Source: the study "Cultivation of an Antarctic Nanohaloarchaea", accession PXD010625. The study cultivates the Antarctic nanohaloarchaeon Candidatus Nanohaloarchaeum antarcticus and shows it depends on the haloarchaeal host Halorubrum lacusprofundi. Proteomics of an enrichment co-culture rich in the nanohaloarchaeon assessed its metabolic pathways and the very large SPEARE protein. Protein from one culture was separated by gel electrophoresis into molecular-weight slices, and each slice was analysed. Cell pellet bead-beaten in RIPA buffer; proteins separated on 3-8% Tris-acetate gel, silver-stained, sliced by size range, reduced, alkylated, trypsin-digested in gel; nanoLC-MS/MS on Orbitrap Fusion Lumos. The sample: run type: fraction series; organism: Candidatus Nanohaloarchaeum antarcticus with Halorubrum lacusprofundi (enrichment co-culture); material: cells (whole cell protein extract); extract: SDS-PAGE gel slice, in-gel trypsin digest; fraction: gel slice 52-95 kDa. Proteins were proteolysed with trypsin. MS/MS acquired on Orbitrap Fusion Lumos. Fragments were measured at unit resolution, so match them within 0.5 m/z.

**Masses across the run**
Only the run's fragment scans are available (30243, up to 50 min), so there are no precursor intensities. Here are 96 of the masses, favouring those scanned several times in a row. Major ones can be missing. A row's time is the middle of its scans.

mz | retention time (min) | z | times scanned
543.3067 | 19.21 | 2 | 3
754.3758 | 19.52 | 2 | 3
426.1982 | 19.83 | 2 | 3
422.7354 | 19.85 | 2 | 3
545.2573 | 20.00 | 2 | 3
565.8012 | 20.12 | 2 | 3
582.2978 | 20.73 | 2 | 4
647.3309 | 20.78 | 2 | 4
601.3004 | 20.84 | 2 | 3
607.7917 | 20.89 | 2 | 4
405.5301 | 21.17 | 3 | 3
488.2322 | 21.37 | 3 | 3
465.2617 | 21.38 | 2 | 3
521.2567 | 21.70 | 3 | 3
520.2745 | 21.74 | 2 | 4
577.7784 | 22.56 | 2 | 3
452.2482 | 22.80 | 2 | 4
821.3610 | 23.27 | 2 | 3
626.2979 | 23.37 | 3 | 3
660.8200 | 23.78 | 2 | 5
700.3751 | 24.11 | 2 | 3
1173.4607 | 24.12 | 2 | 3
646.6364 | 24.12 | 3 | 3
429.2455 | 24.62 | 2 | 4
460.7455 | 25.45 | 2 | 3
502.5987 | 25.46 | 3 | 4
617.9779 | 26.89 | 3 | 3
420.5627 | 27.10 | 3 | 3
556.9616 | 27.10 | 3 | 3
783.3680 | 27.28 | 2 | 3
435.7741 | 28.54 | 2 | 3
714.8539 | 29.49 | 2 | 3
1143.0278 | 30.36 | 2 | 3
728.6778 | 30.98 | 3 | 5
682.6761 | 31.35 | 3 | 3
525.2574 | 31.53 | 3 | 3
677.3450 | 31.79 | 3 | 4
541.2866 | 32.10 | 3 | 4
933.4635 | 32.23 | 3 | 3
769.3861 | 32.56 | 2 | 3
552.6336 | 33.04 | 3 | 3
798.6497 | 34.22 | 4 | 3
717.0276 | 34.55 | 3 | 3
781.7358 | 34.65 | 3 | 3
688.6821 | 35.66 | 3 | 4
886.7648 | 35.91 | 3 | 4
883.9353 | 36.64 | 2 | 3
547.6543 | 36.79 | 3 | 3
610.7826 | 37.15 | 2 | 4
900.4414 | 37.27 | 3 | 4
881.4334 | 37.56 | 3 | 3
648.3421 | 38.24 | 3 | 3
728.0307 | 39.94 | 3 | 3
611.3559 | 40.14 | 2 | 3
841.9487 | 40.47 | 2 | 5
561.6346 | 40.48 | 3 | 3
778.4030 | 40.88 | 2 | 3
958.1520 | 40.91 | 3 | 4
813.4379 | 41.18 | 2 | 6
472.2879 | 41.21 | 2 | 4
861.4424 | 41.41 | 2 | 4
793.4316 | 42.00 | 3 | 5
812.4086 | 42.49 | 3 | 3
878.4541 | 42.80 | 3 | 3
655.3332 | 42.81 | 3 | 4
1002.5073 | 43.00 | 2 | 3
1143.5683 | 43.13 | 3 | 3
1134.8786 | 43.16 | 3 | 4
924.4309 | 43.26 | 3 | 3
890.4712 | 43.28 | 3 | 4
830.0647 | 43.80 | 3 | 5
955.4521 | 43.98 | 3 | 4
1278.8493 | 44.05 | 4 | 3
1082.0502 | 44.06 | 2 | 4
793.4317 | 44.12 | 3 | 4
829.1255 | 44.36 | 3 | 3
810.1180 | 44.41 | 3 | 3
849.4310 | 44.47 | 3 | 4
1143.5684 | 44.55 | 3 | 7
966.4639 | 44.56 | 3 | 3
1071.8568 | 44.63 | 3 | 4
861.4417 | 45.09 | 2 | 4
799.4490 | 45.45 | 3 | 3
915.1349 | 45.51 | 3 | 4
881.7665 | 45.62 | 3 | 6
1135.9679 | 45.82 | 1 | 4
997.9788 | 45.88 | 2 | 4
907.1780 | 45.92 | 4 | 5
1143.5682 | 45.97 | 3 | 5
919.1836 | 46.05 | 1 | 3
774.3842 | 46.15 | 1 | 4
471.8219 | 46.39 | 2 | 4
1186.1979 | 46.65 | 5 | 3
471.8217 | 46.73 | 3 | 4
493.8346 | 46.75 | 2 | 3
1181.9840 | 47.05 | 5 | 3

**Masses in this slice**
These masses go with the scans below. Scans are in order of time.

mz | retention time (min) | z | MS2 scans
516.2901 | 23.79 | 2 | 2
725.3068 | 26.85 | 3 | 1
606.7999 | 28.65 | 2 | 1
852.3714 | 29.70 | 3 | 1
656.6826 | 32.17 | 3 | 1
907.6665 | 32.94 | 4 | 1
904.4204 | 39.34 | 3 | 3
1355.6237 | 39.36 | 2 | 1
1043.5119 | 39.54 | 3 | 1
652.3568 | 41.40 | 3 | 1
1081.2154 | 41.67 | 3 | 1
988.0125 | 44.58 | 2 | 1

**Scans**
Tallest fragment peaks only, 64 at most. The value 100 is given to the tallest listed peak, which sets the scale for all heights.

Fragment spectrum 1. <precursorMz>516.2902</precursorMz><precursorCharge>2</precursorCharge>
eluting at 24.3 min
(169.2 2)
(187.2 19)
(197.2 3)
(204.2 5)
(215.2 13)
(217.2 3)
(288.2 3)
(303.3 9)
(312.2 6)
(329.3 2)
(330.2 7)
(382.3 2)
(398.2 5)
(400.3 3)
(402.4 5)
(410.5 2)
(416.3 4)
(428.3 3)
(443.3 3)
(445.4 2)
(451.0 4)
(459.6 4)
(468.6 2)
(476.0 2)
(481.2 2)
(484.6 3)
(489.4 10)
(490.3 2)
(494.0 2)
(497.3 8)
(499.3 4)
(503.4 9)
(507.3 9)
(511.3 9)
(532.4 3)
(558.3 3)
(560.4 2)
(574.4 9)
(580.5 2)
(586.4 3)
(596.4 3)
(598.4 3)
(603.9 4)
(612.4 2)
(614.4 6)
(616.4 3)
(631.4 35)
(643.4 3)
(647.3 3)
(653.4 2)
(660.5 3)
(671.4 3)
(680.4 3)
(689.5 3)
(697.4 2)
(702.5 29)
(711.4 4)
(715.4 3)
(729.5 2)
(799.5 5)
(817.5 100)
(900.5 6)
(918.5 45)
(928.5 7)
Shortlist: {"LTDAGATVVGK": "confident"}
Annotated peaks:
(169.2 2) unassigned
(187.2 19) a_2 or y_2-NH3
(197.2 3) b_2-H2O
(204.2 5) y_2
(215.2 13) b_2
(217.2 3) unassigned
(288.2 3) unassigned
(303.3 9) y_3
(312.2 6) b_3-H2O
(329.3 2) unassigned
(330.2 7) b_3
(382.3 2) unassigned
(398.2 5) unassigned
(400.3 3) unassigned
(402.4 5) y_4
(410.5 2) unassigned
(416.3 4) unassigned
(428.3 3) unassigned
(443.3 3) unassigned
(445.4 2) unassigned
(451.0 4) unassigned
(459.6 4) unassigned
(468.6 2) unassigned
(476.0 2) unassigned
(481.2 2) unassigned
(484.6 3) unassigned
(489.4 10) unassigned
(490.3 2) unassigned
(494.0 2) unassigned
(497.3 8) unassigned
(499.3 4) unassigned
(503.4 9) y_5
(507.3 9) precursor-H2O++
(511.3 9) b_6-H2O
(532.4 3) unassigned
(558.3 3) unassigned
(560.4 2) unassigned
(574.4 9) y_6
(580.5 2) unassigned
(586.4 3) unassigned
(596.4 3) unassigned
(598.4 3) unassigned
(603.9 4) unassigned
(612.4 2) b_7-H2O
(614.4 6) y_7-NH3
(616.4 3) unassigned
(631.4 35) y_7
(643.4 3) unassigned
(647.3 3) unassigned
(653.4 2) unassigned
(660.5 3) unassigned
(671.4 3) unassigned
(680.4 3) unassigned
(689.5 3) unassigned
(697.4 2) unassigned
(702.5 29) y_8
(711.4 4) b_8-H2O
(715.4 3) unassigned
(729.5 2) b_8
(799.5 5) y_9-H2O
(817.5 100) y_9
(900.5 6) y_10-H2O
(918.5 45) y_10
(928.5 7) unassigned

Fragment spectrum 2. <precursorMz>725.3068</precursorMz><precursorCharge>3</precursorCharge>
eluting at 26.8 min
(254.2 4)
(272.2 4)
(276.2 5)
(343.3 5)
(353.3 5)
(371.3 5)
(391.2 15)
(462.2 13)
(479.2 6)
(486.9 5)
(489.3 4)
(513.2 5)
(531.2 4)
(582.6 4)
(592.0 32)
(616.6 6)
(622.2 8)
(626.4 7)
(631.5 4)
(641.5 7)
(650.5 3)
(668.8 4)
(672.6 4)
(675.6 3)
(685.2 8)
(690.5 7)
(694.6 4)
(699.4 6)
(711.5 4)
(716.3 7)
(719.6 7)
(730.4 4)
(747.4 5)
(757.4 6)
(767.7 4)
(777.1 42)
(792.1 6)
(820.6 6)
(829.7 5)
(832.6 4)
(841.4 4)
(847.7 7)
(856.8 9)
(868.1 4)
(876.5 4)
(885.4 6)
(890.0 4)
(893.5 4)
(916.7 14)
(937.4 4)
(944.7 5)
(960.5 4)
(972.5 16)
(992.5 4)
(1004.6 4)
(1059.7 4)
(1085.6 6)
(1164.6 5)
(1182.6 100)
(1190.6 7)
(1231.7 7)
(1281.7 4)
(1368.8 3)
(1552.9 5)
Shortlist: {"C(cam)DDAC(cam)PSSVPLSQMHNEAR": "confident"}
Annotated peaks:
(254.2 4) unassigned
(272.2 4) unassigned
(276.2 5) b_2
(343.3 5) unassigned
(353.3 5) unassigned
(371.3 5) unassigned
(391.2 15) b_3
(462.2 13) b_4
(479.2 6) unassigned
(486.9 5) y_8++
(489.3 4) y_4
(513.2 5) unassigned
(531.2 4) unassigned
(582.6 4) unassigned
(592.0 32) y_10++
(616.6 6) unassigned
(622.2 8) b_5
(626.4 7) y_5
(631.5 4) unassigned
(641.5 7) y_11++
(650.5 3) unassigned
(668.8 4) unassigned
(672.6 4) unassigned
(675.6 3) unassigned
(685.2 8) unassigned
(690.5 7) unassigned
(694.6 4) unassigned
(699.4 6) unassigned
(711.5 4) unassigned
(716.3 7) unassigned
(719.6 7) unassigned
(730.4 4) unassigned
(747.4 5) unassigned
(757.4 6) y_6
(767.7 4) unassigned
(777.1 42) y_14++
(792.1 6) unassigned
(820.6 6) unassigned
(829.7 5) unassigned
(832.6 4) unassigned
(841.4 4) unassigned
(847.7 7) unassigned
(856.8 9) y_15++
(868.1 4) unassigned
(876.5 4) unassigned
(885.4 6) y_7
(890.0 4) unassigned
(893.5 4) b_8
(916.7 14) unassigned
(937.4 4) unassigned
(944.7 5) unassigned
(960.5 4) unassigned
(972.5 16) y_8
(992.5 4) b_9
(1004.6 4) unassigned
(1059.7 4) unassigned
(1085.6 6) y_9
(1164.6 5) unassigned
(1182.6 100) y_10
(1190.6 7) unassigned
(1231.7 7) unassigned
(1281.7 4) y_11
(1368.8 3) y_12
(1552.9 5) y_14

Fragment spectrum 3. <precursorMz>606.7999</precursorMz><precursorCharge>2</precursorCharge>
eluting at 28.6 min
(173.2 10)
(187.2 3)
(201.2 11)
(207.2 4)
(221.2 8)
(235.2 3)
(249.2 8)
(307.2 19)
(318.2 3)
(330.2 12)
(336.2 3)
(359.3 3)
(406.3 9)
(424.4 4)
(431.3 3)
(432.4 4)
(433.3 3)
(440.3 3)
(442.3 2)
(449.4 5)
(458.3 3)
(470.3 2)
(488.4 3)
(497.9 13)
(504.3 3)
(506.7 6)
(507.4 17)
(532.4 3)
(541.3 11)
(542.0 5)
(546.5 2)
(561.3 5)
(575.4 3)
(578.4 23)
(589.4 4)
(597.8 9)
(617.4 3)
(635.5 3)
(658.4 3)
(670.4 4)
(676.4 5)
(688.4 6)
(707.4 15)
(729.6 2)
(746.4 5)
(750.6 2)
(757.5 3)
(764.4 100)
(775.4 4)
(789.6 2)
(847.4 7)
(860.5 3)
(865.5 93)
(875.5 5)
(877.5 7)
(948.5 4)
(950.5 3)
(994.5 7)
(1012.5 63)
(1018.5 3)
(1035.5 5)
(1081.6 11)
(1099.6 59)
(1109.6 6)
Shortlist: {"LSFTGEATVC(cam)K": "confident"}
Annotated peaks:
(173.2 10) a_2
(187.2 3) unassigned
(201.2 11) b_2
(207.2 4) unassigned
(221.2 8) unassigned
(235.2 3) unassigned
(249.2 8) unassigned
(307.2 19) y_2
(318.2 3) unassigned
(330.2 12) b_3-H2O
(336.2 3) unassigned
(359.3 3) unassigned
(406.3 9) y_3
(424.4 4) unassigned
(431.3 3) b_4-H2O
(432.4 4) unassigned
(433.3 3) unassigned
(440.3 3) unassigned
(442.3 2) unassigned
(449.4 5) b_4
(458.3 3) unassigned
(470.3 2) unassigned
(488.4 3) b_5-H2O
(497.9 13) y_9-H2O++
(504.3 3) unassigned
(506.7 6) unassigned
(507.4 17) y_4
(532.4 3) unassigned
(541.3 11) y_10-H2O++
(542.0 5) unassigned
(546.5 2) unassigned
(561.3 5) y_5-NH3
(575.4 3) unassigned
(578.4 23) y_5
(589.4 4) unassigned
(597.8 9) precursor-H2O++
(617.4 3) b_6-H2O
(635.5 3) b_6
(658.4 3) unassigned
(670.4 4) unassigned
(676.4 5) unassigned
(688.4 6) b_7-H2O
(707.4 15) y_6
(729.6 2) unassigned
(746.4 5) y_7-H2O
(750.6 2) unassigned
(757.5 3) unassigned
(764.4 100) y_7
(775.4 4) unassigned
(789.6 2) unassigned
(847.4 7) y_8-H2O
(860.5 3) unassigned
(865.5 93) y_8
(875.5 5) unassigned
(877.5 7) unassigned
(948.5 4) unassigned
(950.5 3) unassigned
(994.5 7) y_9-H2O
(1012.5 63) y_9
(1018.5 3) unassigned
(1035.5 5) unassigned
(1081.6 11) y_10-H2O
(1099.6 59) y_10
(1109.6 6) unassigned

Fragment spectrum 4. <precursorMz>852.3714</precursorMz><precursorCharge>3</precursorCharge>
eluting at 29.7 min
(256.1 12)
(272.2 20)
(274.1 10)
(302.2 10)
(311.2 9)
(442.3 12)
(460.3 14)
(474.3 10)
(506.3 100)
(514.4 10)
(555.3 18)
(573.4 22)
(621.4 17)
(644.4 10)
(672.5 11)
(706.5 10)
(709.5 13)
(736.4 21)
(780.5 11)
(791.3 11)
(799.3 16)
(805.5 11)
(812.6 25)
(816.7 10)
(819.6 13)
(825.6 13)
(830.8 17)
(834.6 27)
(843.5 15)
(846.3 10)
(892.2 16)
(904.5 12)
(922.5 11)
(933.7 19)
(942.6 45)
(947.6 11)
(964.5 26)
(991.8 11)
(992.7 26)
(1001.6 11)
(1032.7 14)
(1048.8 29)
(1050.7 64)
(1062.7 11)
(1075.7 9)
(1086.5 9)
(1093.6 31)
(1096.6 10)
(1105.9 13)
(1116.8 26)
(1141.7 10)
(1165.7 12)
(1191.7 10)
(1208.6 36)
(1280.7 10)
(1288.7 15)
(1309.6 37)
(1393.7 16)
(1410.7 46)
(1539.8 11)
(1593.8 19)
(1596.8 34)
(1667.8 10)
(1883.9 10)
Shortlist: {"GTDADLVTDAGETTDEIDDDPHPR": "confident"}
Annotated peaks:
(256.1 12) b_3-H2O
(272.2 20) y_2
(274.1 10) b_3
(302.2 10) unassigned
(311.2 9) y_5++
(442.3 12) b_5-H2O
(460.3 14) b_5
(474.3 10) unassigned
(506.3 100) y_4
(514.4 10) unassigned
(555.3 18) b_6-H2O
(573.4 22) b_6
(621.4 17) y_5
(644.4 10) a_7
(672.5 11) b_7
(706.5 10) unassigned
(709.5 13) unassigned
(736.4 21) y_6
(780.5 11) unassigned
(791.3 11) unassigned
(799.3 16) y_14++
(805.5 11) unassigned
(812.6 25) unassigned
(816.7 10) unassigned
(819.6 13) unassigned
(825.6 13) y_15-H2O++
(830.8 17) unassigned
(834.6 27) y_15++
(843.5 15) unassigned
(846.3 10) unassigned
(892.2 16) y_16++
(904.5 12) unassigned
(922.5 11) unassigned
(933.7 19) y_17-H2O++
(942.6 45) y_17++
(947.6 11) unassigned
(964.5 26) y_8
(991.8 11) y_18++
(992.7 26) unassigned
(1001.6 11) unassigned
(1032.7 14) unassigned
(1048.8 29) y_19++
(1050.7 64) unassigned
(1062.7 11) unassigned
(1075.7 9) unassigned
(1086.5 9) unassigned
(1093.6 31) y_9
(1096.6 10) unassigned
(1105.9 13) y_20++
(1116.8 26) unassigned
(1141.7 10) y_21++
(1165.7 12) unassigned
(1191.7 10) unassigned
(1208.6 36) y_10
(1280.7 10) unassigned
(1288.7 15) unassigned
(1309.6 37) y_11
(1393.7 16) unassigned
(1410.7 46) y_12
(1539.8 11) y_13
(1593.8 19) unassigned
(1596.8 34) y_14
(1667.8 10) y_15
(1883.9 10) y_17

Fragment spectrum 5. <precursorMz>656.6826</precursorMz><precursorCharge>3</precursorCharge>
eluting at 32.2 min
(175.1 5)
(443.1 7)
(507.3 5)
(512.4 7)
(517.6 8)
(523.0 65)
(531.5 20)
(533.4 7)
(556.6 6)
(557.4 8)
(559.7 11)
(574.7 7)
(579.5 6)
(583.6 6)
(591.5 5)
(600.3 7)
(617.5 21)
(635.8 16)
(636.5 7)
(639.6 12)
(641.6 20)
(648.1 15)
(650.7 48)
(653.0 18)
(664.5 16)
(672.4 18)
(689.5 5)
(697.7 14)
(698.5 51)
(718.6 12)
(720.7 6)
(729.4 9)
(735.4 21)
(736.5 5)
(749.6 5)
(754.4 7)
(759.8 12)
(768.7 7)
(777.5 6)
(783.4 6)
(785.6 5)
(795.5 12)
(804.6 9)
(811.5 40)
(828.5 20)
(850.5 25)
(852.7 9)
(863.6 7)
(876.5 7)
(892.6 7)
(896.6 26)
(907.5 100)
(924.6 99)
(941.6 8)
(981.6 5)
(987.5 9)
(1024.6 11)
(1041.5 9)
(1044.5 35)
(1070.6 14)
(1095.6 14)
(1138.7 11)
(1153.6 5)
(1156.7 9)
Shortlist: {"RLLEADLLHGDAMTVTGR": "confident"}
Annotated peaks:
(175.1 5) y_1
(443.1 7) unassigned
(507.3 5) unassigned
(512.4 7) b_4
(517.6 8) unassigned
(523.0 65) y_10++
(531.5 20) b_9++
(533.4 7) y_5
(556.6 6) unassigned
(557.4 8) unassigned
(559.7 11) b_10++
(574.7 7) unassigned
(579.5 6) y_11++
(583.6 6) unassigned
(591.5 5) unassigned
(600.3 7) unassigned
(617.5 21) b_11++
(635.8 16) y_12++
(636.5 7) unassigned
(639.6 12) unassigned
(641.6 20) unassigned
(648.1 15) unassigned
(650.7 48) precursor-H2O+++
(653.0 18) b_12++
(664.5 16) y_6
(672.4 18) unassigned
(689.5 5) unassigned
(697.7 14) unassigned
(698.5 51) b_6
(718.6 12) b_13++
(720.7 6) unassigned
(729.4 9) unassigned
(735.4 21) y_7
(736.5 5) y_7 M+1
(749.6 5) unassigned
(754.4 7) unassigned
(759.8 12) unassigned
(768.7 7) unassigned
(777.5 6) unassigned
(783.4 6) unassigned
(785.6 5) unassigned
(795.5 12) unassigned
(804.6 9) unassigned
(811.5 40) b_7
(828.5 20) unassigned
(850.5 25) y_8
(852.7 9) unassigned
(863.6 7) unassigned
(876.5 7) unassigned
(892.6 7) unassigned
(896.6 26) a_8
(907.5 100) y_9
(924.6 99) b_8
(941.6 8) unassigned
(981.6 5) unassigned
(987.5 9) unassigned
(1024.6 11) unassigned
(1041.5 9) unassigned
(1044.5 35) y_10
(1070.6 14) unassigned
(1095.6 14) unassigned
(1138.7 11) unassigned
(1153.6 5) unassigned
(1156.7 9) unassigned

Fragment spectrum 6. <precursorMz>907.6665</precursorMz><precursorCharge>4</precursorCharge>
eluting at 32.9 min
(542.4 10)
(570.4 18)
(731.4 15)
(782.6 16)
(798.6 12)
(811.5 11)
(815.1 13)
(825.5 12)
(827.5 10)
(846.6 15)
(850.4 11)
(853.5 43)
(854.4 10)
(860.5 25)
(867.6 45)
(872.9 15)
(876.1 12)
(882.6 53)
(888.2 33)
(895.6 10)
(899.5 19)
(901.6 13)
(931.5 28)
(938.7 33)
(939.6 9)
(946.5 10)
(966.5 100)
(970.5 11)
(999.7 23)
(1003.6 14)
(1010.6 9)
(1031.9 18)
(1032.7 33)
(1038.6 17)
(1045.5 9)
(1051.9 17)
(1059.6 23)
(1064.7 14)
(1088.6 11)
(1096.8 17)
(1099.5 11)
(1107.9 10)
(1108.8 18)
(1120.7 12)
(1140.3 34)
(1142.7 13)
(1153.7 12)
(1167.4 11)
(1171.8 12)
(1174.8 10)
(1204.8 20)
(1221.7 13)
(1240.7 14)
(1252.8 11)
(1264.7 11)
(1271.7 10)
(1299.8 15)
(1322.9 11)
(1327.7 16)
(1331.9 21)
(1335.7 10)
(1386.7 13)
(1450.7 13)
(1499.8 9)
Shortlist: {"FIDGHPDAIPGTGASEGELAELDEM(ox)KAEYYETR": "confident"}
Annotated peaks:
(542.4 10) a_5
(570.4 18) b_5
(731.4 15) y_5
(782.6 16) y_12++ or b_7
(798.6 12) unassigned
(811.5 11) unassigned
(815.1 13) unassigned
(825.5 12) a_8
(827.5 10) unassigned
(846.6 15) unassigned
(850.4 11) unassigned
(853.5 43) b_8
(854.4 10) b_8 M+1
(860.5 25) y_6
(867.6 45) b_18-H2O++
(872.9 15) unassigned
(876.1 12) unassigned
(882.6 53) y_14++
(888.2 33) y_24+++
(895.6 10) unassigned
(899.5 19) unassigned
(901.6 13) unassigned
(931.5 28) y_7
(938.7 33) unassigned
(939.6 9) unassigned
(946.5 10) unassigned
(966.5 100) b_9
(970.5 11) unassigned
(999.7 23) unassigned
(1003.6 14) y_16++
(1010.6 9) unassigned
(1031.9 18) unassigned
(1032.7 33) unassigned
(1038.6 17) unassigned
(1045.5 9) unassigned
(1051.9 17) unassigned
(1059.6 23) y_8
(1064.7 14) unassigned
(1088.6 11) unassigned
(1096.8 17) y_18++
(1099.5 11) unassigned
(1107.9 10) unassigned
(1108.8 18) unassigned
(1120.7 12) b_11
(1140.3 34) y_19++
(1142.7 13) unassigned
(1153.7 12) unassigned
(1167.4 11) unassigned
(1171.8 12) unassigned
(1174.8 10) unassigned
(1204.8 20) unassigned
(1221.7 13) b_12
(1240.7 14) unassigned
(1252.8 11) unassigned
(1264.7 11) unassigned
(1271.7 10) unassigned
(1299.8 15) unassigned
(1322.9 11) unassigned
(1327.7 16) unassigned
(1331.9 21) y_24++
(1335.7 10) y_10
(1386.7 13) unassigned
(1450.7 13) y_11
(1499.8 9) unassigned

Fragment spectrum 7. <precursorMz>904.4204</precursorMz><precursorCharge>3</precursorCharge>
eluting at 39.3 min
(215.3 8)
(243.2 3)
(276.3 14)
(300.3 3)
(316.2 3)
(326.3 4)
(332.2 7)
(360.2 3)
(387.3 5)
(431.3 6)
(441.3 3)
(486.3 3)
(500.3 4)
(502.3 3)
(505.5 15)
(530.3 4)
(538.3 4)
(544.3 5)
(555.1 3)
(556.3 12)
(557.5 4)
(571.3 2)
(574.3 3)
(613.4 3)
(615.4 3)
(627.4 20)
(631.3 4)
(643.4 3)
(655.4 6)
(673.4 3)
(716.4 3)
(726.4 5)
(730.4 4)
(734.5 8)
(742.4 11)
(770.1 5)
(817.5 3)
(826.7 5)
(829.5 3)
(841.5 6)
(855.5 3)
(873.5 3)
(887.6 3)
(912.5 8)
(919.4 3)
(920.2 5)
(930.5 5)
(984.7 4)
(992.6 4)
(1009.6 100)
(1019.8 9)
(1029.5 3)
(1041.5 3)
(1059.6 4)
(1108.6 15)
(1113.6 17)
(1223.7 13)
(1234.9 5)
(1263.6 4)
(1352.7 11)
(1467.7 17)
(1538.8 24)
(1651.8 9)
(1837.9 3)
Shortlist: {"ELTDDVAEWLADEDVPAVDHVDTR via the M+1 peak": "confident"}
Annotated peaks:
(215.3 8) a_2
(243.2 3) b_2
(276.3 14) y_2
(300.3 3) unassigned
(316.2 3) a_3
(326.3 4) b_3-H2O
(332.2 7) unassigned
(360.2 3) unassigned
(387.3 5) unassigned
(431.3 6) a_4
(441.3 3) b_4-H2O
(486.3 3) unassigned
(500.3 4) unassigned
(502.3 3) unassigned
(505.5 15) y_9++
(530.3 4) unassigned
(538.3 4) unassigned
(544.3 5) unassigned
(555.1 3) y_10++
(556.3 12) b_5-H2O
(557.5 4) b_5-H2O M+1
(571.3 2) unassigned
(574.3 3) b_5
(613.4 3) unassigned
(615.4 3) unassigned
(627.4 20) y_5
(631.3 4) unassigned
(643.4 3) unassigned
(655.4 6) b_6-H2O
(673.4 3) b_6
(716.4 3) a_7
(726.4 5) b_7-H2O
(730.4 4) unassigned
(734.5 8) y_13++
(742.4 11) y_6
(770.1 5) y_14++
(817.5 3) unassigned
(826.7 5) y_15++
(829.5 3) unassigned
(841.5 6) y_7
(855.5 3) b_8-H2O
(873.5 3) b_8
(887.6 3) unassigned
(912.5 8) y_8
(919.4 3) y_16++
(920.2 5) unassigned
(930.5 5) unassigned
(984.7 4) unassigned
(992.6 4) y_9-NH3
(1009.6 100) y_9
(1019.8 9) y_18++
(1029.5 3) unassigned
(1041.5 3) b_9-H2O
(1059.6 4) b_9
(1108.6 15) y_10
(1113.6 17) unassigned
(1223.7 13) y_11
(1234.9 5) y_22++
(1263.6 4) unassigned
(1352.7 11) y_12
(1467.7 17) y_13
(1538.8 24) y_14
(1651.8 9) y_15
(1837.9 3) y_16

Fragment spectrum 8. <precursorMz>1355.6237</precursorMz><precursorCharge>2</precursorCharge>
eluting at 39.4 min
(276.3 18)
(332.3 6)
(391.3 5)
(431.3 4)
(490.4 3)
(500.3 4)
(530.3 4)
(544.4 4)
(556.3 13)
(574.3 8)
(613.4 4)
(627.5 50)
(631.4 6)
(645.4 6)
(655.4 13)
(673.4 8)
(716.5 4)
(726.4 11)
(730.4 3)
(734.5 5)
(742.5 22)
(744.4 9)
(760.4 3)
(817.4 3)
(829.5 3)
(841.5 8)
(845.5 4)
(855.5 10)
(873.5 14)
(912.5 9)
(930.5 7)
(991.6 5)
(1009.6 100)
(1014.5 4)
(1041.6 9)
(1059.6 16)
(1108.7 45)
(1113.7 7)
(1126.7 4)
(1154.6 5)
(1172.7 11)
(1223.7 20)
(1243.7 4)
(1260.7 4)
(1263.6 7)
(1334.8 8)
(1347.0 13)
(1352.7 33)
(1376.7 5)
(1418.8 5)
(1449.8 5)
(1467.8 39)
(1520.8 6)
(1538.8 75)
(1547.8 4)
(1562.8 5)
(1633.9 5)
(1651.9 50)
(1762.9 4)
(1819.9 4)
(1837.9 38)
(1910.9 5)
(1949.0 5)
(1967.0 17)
Shortlist: {"ELTDDVAEWLADEDVPAVDHVDTR": "confident"}
Annotated peaks:
(276.3 18) y_2
(332.3 6) unassigned
(391.3 5) y_3
(431.3 4) a_4
(490.4 3) y_4
(500.3 4) unassigned
(530.3 4) unassigned
(544.4 4) unassigned
(556.3 13) b_5-H2O
(574.3 8) b_5
(613.4 4) unassigned
(627.5 50) y_5
(631.4 6) unassigned
(645.4 6) a_6
(655.4 13) b_6-H2O
(673.4 8) b_6
(716.5 4) a_7
(726.4 11) b_7-H2O
(730.4 3) unassigned
(734.5 5) y_13++
(742.5 22) y_6
(744.4 9) b_7
(760.4 3) unassigned
(817.4 3) y_15-H2O++
(829.5 3) unassigned
(841.5 8) y_7
(845.5 4) a_8
(855.5 10) b_8-H2O
(873.5 14) b_8
(912.5 9) y_8
(930.5 7) unassigned
(991.6 5) y_9-H2O
(1009.6 100) y_9
(1014.5 4) unassigned
(1041.6 9) b_9-H2O
(1059.6 16) b_9
(1108.7 45) y_10
(1113.7 7) unassigned
(1126.7 4) y_20++
(1154.6 5) b_10-H2O
(1172.7 11) b_10
(1223.7 20) y_11
(1243.7 4) b_11
(1260.7 4) unassigned
(1263.6 7) unassigned
(1334.8 8) y_12-H2O
(1347.0 13) precursor-H2O++
(1352.7 33) y_12
(1376.7 5) unassigned
(1418.8 5) unassigned
(1449.8 5) y_13-H2O
(1467.8 39) y_13
(1520.8 6) y_14-H2O
(1538.8 75) y_14
(1547.8 4) unassigned
(1562.8 5) unassigned
(1633.9 5) y_15-H2O
(1651.9 50) y_15
(1762.9 4) unassigned
(1819.9 4) y_16-H2O
(1837.9 38) y_16
(1910.9 5) unassigned
(1949.0 5) y_17-H2O
(1967.0 17) y_17

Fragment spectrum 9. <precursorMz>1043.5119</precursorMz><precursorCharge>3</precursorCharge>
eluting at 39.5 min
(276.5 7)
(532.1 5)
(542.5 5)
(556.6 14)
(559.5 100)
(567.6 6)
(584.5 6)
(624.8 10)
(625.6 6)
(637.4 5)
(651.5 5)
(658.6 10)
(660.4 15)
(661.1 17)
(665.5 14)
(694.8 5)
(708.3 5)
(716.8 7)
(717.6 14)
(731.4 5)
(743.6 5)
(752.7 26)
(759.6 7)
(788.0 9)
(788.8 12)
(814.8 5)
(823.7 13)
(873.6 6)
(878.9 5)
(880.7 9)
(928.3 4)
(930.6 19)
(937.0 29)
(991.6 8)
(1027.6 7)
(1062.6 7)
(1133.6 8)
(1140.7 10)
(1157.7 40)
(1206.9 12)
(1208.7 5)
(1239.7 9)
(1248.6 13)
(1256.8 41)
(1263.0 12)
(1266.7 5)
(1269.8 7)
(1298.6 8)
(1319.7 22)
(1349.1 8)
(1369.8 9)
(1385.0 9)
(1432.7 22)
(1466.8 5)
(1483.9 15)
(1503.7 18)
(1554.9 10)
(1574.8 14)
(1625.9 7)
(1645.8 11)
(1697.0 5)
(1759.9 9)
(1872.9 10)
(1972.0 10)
Shortlist: {"DSHPDLPGGDAADALAAANIVLNGNTVPGETR": "confident"}
Annotated peaks:
(276.5 7) unassigned
(532.1 5) b_11++
(542.5 5) y_5-NH3
(556.6 14) unassigned
(559.5 100) y_5
(567.6 6) b_12++
(584.5 6) unassigned
(624.8 10) b_13++
(625.6 6) unassigned
(637.4 5) a_6
(651.5 5) unassigned
(658.6 10) y_6
(660.4 15) b_14++
(661.1 17) unassigned
(665.5 14) b_6
(694.8 5) unassigned
(708.3 5) unassigned
(716.8 7) b_15++
(717.6 14) unassigned
(731.4 5) unassigned
(743.6 5) b_16-H2O++
(752.7 26) b_16++
(759.6 7) y_7
(788.0 9) b_17++
(788.8 12) unassigned
(814.8 5) unassigned
(823.7 13) b_18++
(873.6 6) y_8
(878.9 5) unassigned
(880.7 9) b_19++
(928.3 4) b_20-H2O++
(930.6 19) y_9
(937.0 29) b_20++
(991.6 8) b_10
(1027.6 7) y_10-NH3
(1062.6 7) b_11
(1133.6 8) b_12
(1140.7 10) y_11-NH3
(1157.7 40) y_11
(1206.9 12) unassigned
(1208.7 5) unassigned
(1239.7 9) y_12-NH3
(1248.6 13) b_13
(1256.8 41) y_12
(1263.0 12) unassigned
(1266.7 5) unassigned
(1269.8 7) unassigned
(1298.6 8) unassigned
(1319.7 22) b_14
(1349.1 8) unassigned
(1369.8 9) y_13
(1385.0 9) unassigned
(1432.7 22) b_15
(1466.8 5) y_14-NH3
(1483.9 15) y_14
(1503.7 18) b_16
(1554.9 10) y_15
(1574.8 14) b_17
(1625.9 7) y_16
(1645.8 11) b_18
(1697.0 5) y_17
(1759.9 9) b_19
(1872.9 10) b_20
(1972.0 10) b_21

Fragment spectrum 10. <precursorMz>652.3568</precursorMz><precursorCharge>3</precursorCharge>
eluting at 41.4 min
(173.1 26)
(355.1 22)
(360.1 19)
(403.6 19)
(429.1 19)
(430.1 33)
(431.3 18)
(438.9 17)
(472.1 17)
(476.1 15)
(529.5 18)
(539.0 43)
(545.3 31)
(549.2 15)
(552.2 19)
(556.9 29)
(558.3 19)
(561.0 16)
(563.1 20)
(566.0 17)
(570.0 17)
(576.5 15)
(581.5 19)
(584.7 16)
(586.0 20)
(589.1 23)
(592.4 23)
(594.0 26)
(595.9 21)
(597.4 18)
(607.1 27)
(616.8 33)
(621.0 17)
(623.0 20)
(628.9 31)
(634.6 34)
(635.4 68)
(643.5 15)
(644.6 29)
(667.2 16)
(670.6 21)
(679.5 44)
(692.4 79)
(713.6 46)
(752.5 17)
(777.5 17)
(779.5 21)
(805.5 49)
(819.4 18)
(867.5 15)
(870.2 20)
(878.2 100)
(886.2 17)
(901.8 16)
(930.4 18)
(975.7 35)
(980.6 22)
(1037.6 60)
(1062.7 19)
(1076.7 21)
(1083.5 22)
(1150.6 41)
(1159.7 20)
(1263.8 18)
Shortlist: {"SIDDVHEALGIIFEKLR": "confident"}
Annotated peaks:
(173.1 26) a_2
(355.1 22) unassigned
(360.1 19) unassigned
(403.6 19) unassigned
(429.1 19) unassigned
(430.1 33) unassigned
(431.3 18) unassigned
(438.9 17) unassigned
(472.1 17) unassigned
(476.1 15) unassigned
(529.5 18) unassigned
(539.0 43) unassigned
(545.3 31) y_4
(549.2 15) unassigned
(552.2 19) unassigned
(556.9 29) b_15+++
(558.3 19) unassigned
(561.0 16) unassigned
(563.1 20) unassigned
(566.0 17) unassigned
(570.0 17) unassigned
(576.5 15) unassigned
(581.5 19) unassigned
(584.7 16) unassigned
(586.0 20) y_15+++
(589.1 23) unassigned
(592.4 23) unassigned
(594.0 26) unassigned
(595.9 21) unassigned
(597.4 18) unassigned
(607.1 27) unassigned
(616.8 33) unassigned
(621.0 17) unassigned
(623.0 20) unassigned
(628.9 31) unassigned
(634.6 34) unassigned
(635.4 68) unassigned
(643.5 15) unassigned
(644.6 29) unassigned
(667.2 16) b_6
(670.6 21) unassigned
(679.5 44) unassigned
(692.4 79) y_5
(713.6 46) y_12++
(752.5 17) unassigned
(777.5 17) unassigned
(779.5 21) unassigned
(805.5 49) y_6
(819.4 18) unassigned
(867.5 15) b_8
(870.2 20) unassigned
(878.2 100) y_15++
(886.2 17) unassigned
(901.8 16) unassigned
(930.4 18) unassigned
(975.7 35) y_8
(980.6 22) b_9
(1037.6 60) b_10
(1062.7 19) unassigned
(1076.7 21) unassigned
(1083.5 22) unassigned
(1150.6 41) b_11
(1159.7 20) y_10
(1263.8 18) b_12

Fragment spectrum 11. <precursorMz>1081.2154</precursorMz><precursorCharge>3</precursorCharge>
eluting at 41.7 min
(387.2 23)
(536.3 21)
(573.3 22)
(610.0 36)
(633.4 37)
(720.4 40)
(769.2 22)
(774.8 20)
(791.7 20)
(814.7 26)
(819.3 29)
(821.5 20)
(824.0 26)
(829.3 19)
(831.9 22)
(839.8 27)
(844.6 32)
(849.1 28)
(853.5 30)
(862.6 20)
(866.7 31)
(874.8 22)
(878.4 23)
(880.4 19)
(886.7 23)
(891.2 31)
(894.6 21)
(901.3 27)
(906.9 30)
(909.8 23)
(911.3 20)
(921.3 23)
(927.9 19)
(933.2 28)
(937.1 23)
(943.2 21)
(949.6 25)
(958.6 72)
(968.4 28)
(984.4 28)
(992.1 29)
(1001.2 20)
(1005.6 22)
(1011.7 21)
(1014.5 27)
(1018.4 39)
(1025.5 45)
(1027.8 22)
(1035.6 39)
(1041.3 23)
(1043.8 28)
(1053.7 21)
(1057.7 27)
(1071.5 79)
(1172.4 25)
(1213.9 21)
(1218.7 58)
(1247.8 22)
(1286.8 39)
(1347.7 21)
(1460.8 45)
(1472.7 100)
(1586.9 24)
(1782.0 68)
Shortlist: {"TDTGPKDTAAIFIEPVLGEGGFYAASPEFLK": "confident"}
Annotated peaks:
(387.2 23) unassigned
(536.3 21) y_4
(573.3 22) unassigned
(610.0 36) b_12++
(633.4 37) y_5
(720.4 40) y_6
(769.2 22) unassigned
(774.8 20) unassigned
(791.7 20) y_7
(814.7 26) unassigned
(819.3 29) unassigned
(821.5 20) unassigned
(824.0 26) unassigned
(829.3 19) b_16++
(831.9 22) unassigned
(839.8 27) unassigned
(844.6 32) unassigned
(849.1 28) unassigned
(853.5 30) unassigned
(862.6 20) y_8
(866.7 31) unassigned
(874.8 22) unassigned
(878.4 23) unassigned
(880.4 19) unassigned
(886.7 23) unassigned
(891.2 31) y_17++
(894.6 21) unassigned
(901.3 27) unassigned
(906.9 30) unassigned
(909.8 23) unassigned
(911.3 20) unassigned
(921.3 23) unassigned
(927.9 19) unassigned
(933.2 28) unassigned
(937.1 23) unassigned
(943.2 21) unassigned
(949.6 25) unassigned
(958.6 72) b_10
(968.4 28) unassigned
(984.4 28) unassigned
(992.1 29) unassigned
(1001.2 20) unassigned
(1005.6 22) unassigned
(1011.7 21) unassigned
(1014.5 27) unassigned
(1018.4 39) unassigned
(1025.5 45) y_9
(1027.8 22) unassigned
(1035.6 39) b_21++
(1041.3 23) unassigned
(1043.8 28) unassigned
(1053.7 21) b_11-H2O
(1057.7 27) unassigned
(1071.5 79) b_11
(1172.4 25) unassigned
(1213.9 21) y_23++
(1218.7 58) b_12
(1247.8 22) unassigned
(1286.8 39) y_12
(1347.7 21) unassigned
(1460.8 45) b_14
(1472.7 100) y_14
(1586.9 24) unassigned
(1782.0 68) y_17

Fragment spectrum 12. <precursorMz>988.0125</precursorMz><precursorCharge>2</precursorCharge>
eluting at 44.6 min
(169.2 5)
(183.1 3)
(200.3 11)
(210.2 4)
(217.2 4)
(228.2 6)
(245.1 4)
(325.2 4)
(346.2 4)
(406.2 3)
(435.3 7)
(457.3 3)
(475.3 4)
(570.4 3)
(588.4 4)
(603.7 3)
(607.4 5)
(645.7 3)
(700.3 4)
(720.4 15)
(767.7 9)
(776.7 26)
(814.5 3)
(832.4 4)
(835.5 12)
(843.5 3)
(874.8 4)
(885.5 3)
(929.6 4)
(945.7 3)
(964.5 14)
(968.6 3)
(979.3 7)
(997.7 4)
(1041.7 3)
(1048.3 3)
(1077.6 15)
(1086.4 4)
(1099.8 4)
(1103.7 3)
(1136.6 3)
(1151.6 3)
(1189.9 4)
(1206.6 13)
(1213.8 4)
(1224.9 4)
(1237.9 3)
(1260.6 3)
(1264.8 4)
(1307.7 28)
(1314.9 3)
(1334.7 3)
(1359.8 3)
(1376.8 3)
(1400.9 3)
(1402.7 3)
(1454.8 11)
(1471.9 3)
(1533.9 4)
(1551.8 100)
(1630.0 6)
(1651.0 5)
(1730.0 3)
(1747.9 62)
Shortlist: {"QVPVPFTELEDLGDFIR": "confident"}
Annotated peaks:
(169.2 5) unassigned
(183.1 3) unassigned
(200.3 11) a_2
(210.2 4) b_2-H2O
(217.2 4) unassigned
(228.2 6) b_2
(245.1 4) unassigned
(325.2 4) b_3
(346.2 4) unassigned
(406.2 3) b_4-H2O
(435.3 7) y_3
(457.3 3) unassigned
(475.3 4) unassigned
(570.4 3) unassigned
(588.4 4) unassigned
(603.7 3) unassigned
(607.4 5) y_5
(645.7 3) unassigned
(700.3 4) unassigned
(720.4 15) y_6
(767.7 9) y_13-H2O++
(776.7 26) y_13++
(814.5 3) unassigned
(832.4 4) unassigned
(835.5 12) y_7
(843.5 3) unassigned
(874.8 4) unassigned
(885.5 3) unassigned
(929.6 4) unassigned
(945.7 3) unassigned
(964.5 14) y_8
(968.6 3) unassigned
(979.3 7) unassigned
(997.7 4) unassigned
(1041.7 3) unassigned
(1048.3 3) unassigned
(1077.6 15) y_9
(1086.4 4) unassigned
(1099.8 4) unassigned
(1103.7 3) unassigned
(1136.6 3) unassigned
(1151.6 3) unassigned
(1189.9 4) unassigned
(1206.6 13) y_10
(1213.8 4) unassigned
(1224.9 4) unassigned
(1237.9 3) unassigned
(1260.6 3) unassigned
(1264.8 4) unassigned
(1307.7 28) y_11
(1314.9 3) unassigned
(1334.7 3) unassigned
(1359.8 3) unassigned
(1376.8 3) unassigned
(1400.9 3) unassigned
(1402.7 3) unassigned
(1454.8 11) y_12
(1471.9 3) unassigned
(1533.9 4) y_13-H2O
(1551.8 100) y_13
(1630.0 6) unassigned
(1651.0 5) y_14
(1730.0 3) y_15-H2O
(1747.9 62) y_15

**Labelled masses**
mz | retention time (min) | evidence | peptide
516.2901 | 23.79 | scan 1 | LTDAGATVVGK
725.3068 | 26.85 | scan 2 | C(cam)DDAC(cam)PSSVPLSQMHNEAR
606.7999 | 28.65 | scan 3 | LSFTGEATVC(cam)K
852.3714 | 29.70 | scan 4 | GTDADLVTDAGETTDEIDDDPHPR
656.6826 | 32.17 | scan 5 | RLLEADLLHGDAMTVTGR
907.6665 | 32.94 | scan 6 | FIDGHPDAIPGTGASEGELAELDEM(ox)KAEYYETR
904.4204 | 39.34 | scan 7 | ELTDDVAEWLADEDVPAVDHVDTR via the M+1 peak
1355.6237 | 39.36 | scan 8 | ELTDDVAEWLADEDVPAVDHVDTR
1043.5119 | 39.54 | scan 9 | DSHPDLPGGDAADALAAANIVLNGNTVPGETR
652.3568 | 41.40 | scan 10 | SIDDVHEALGIIFEKLR
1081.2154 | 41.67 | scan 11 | TDTGPKDTAAIFIEPVLGEGGFYAASPEFLK
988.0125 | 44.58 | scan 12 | QVPVPFTELEDLGDFIR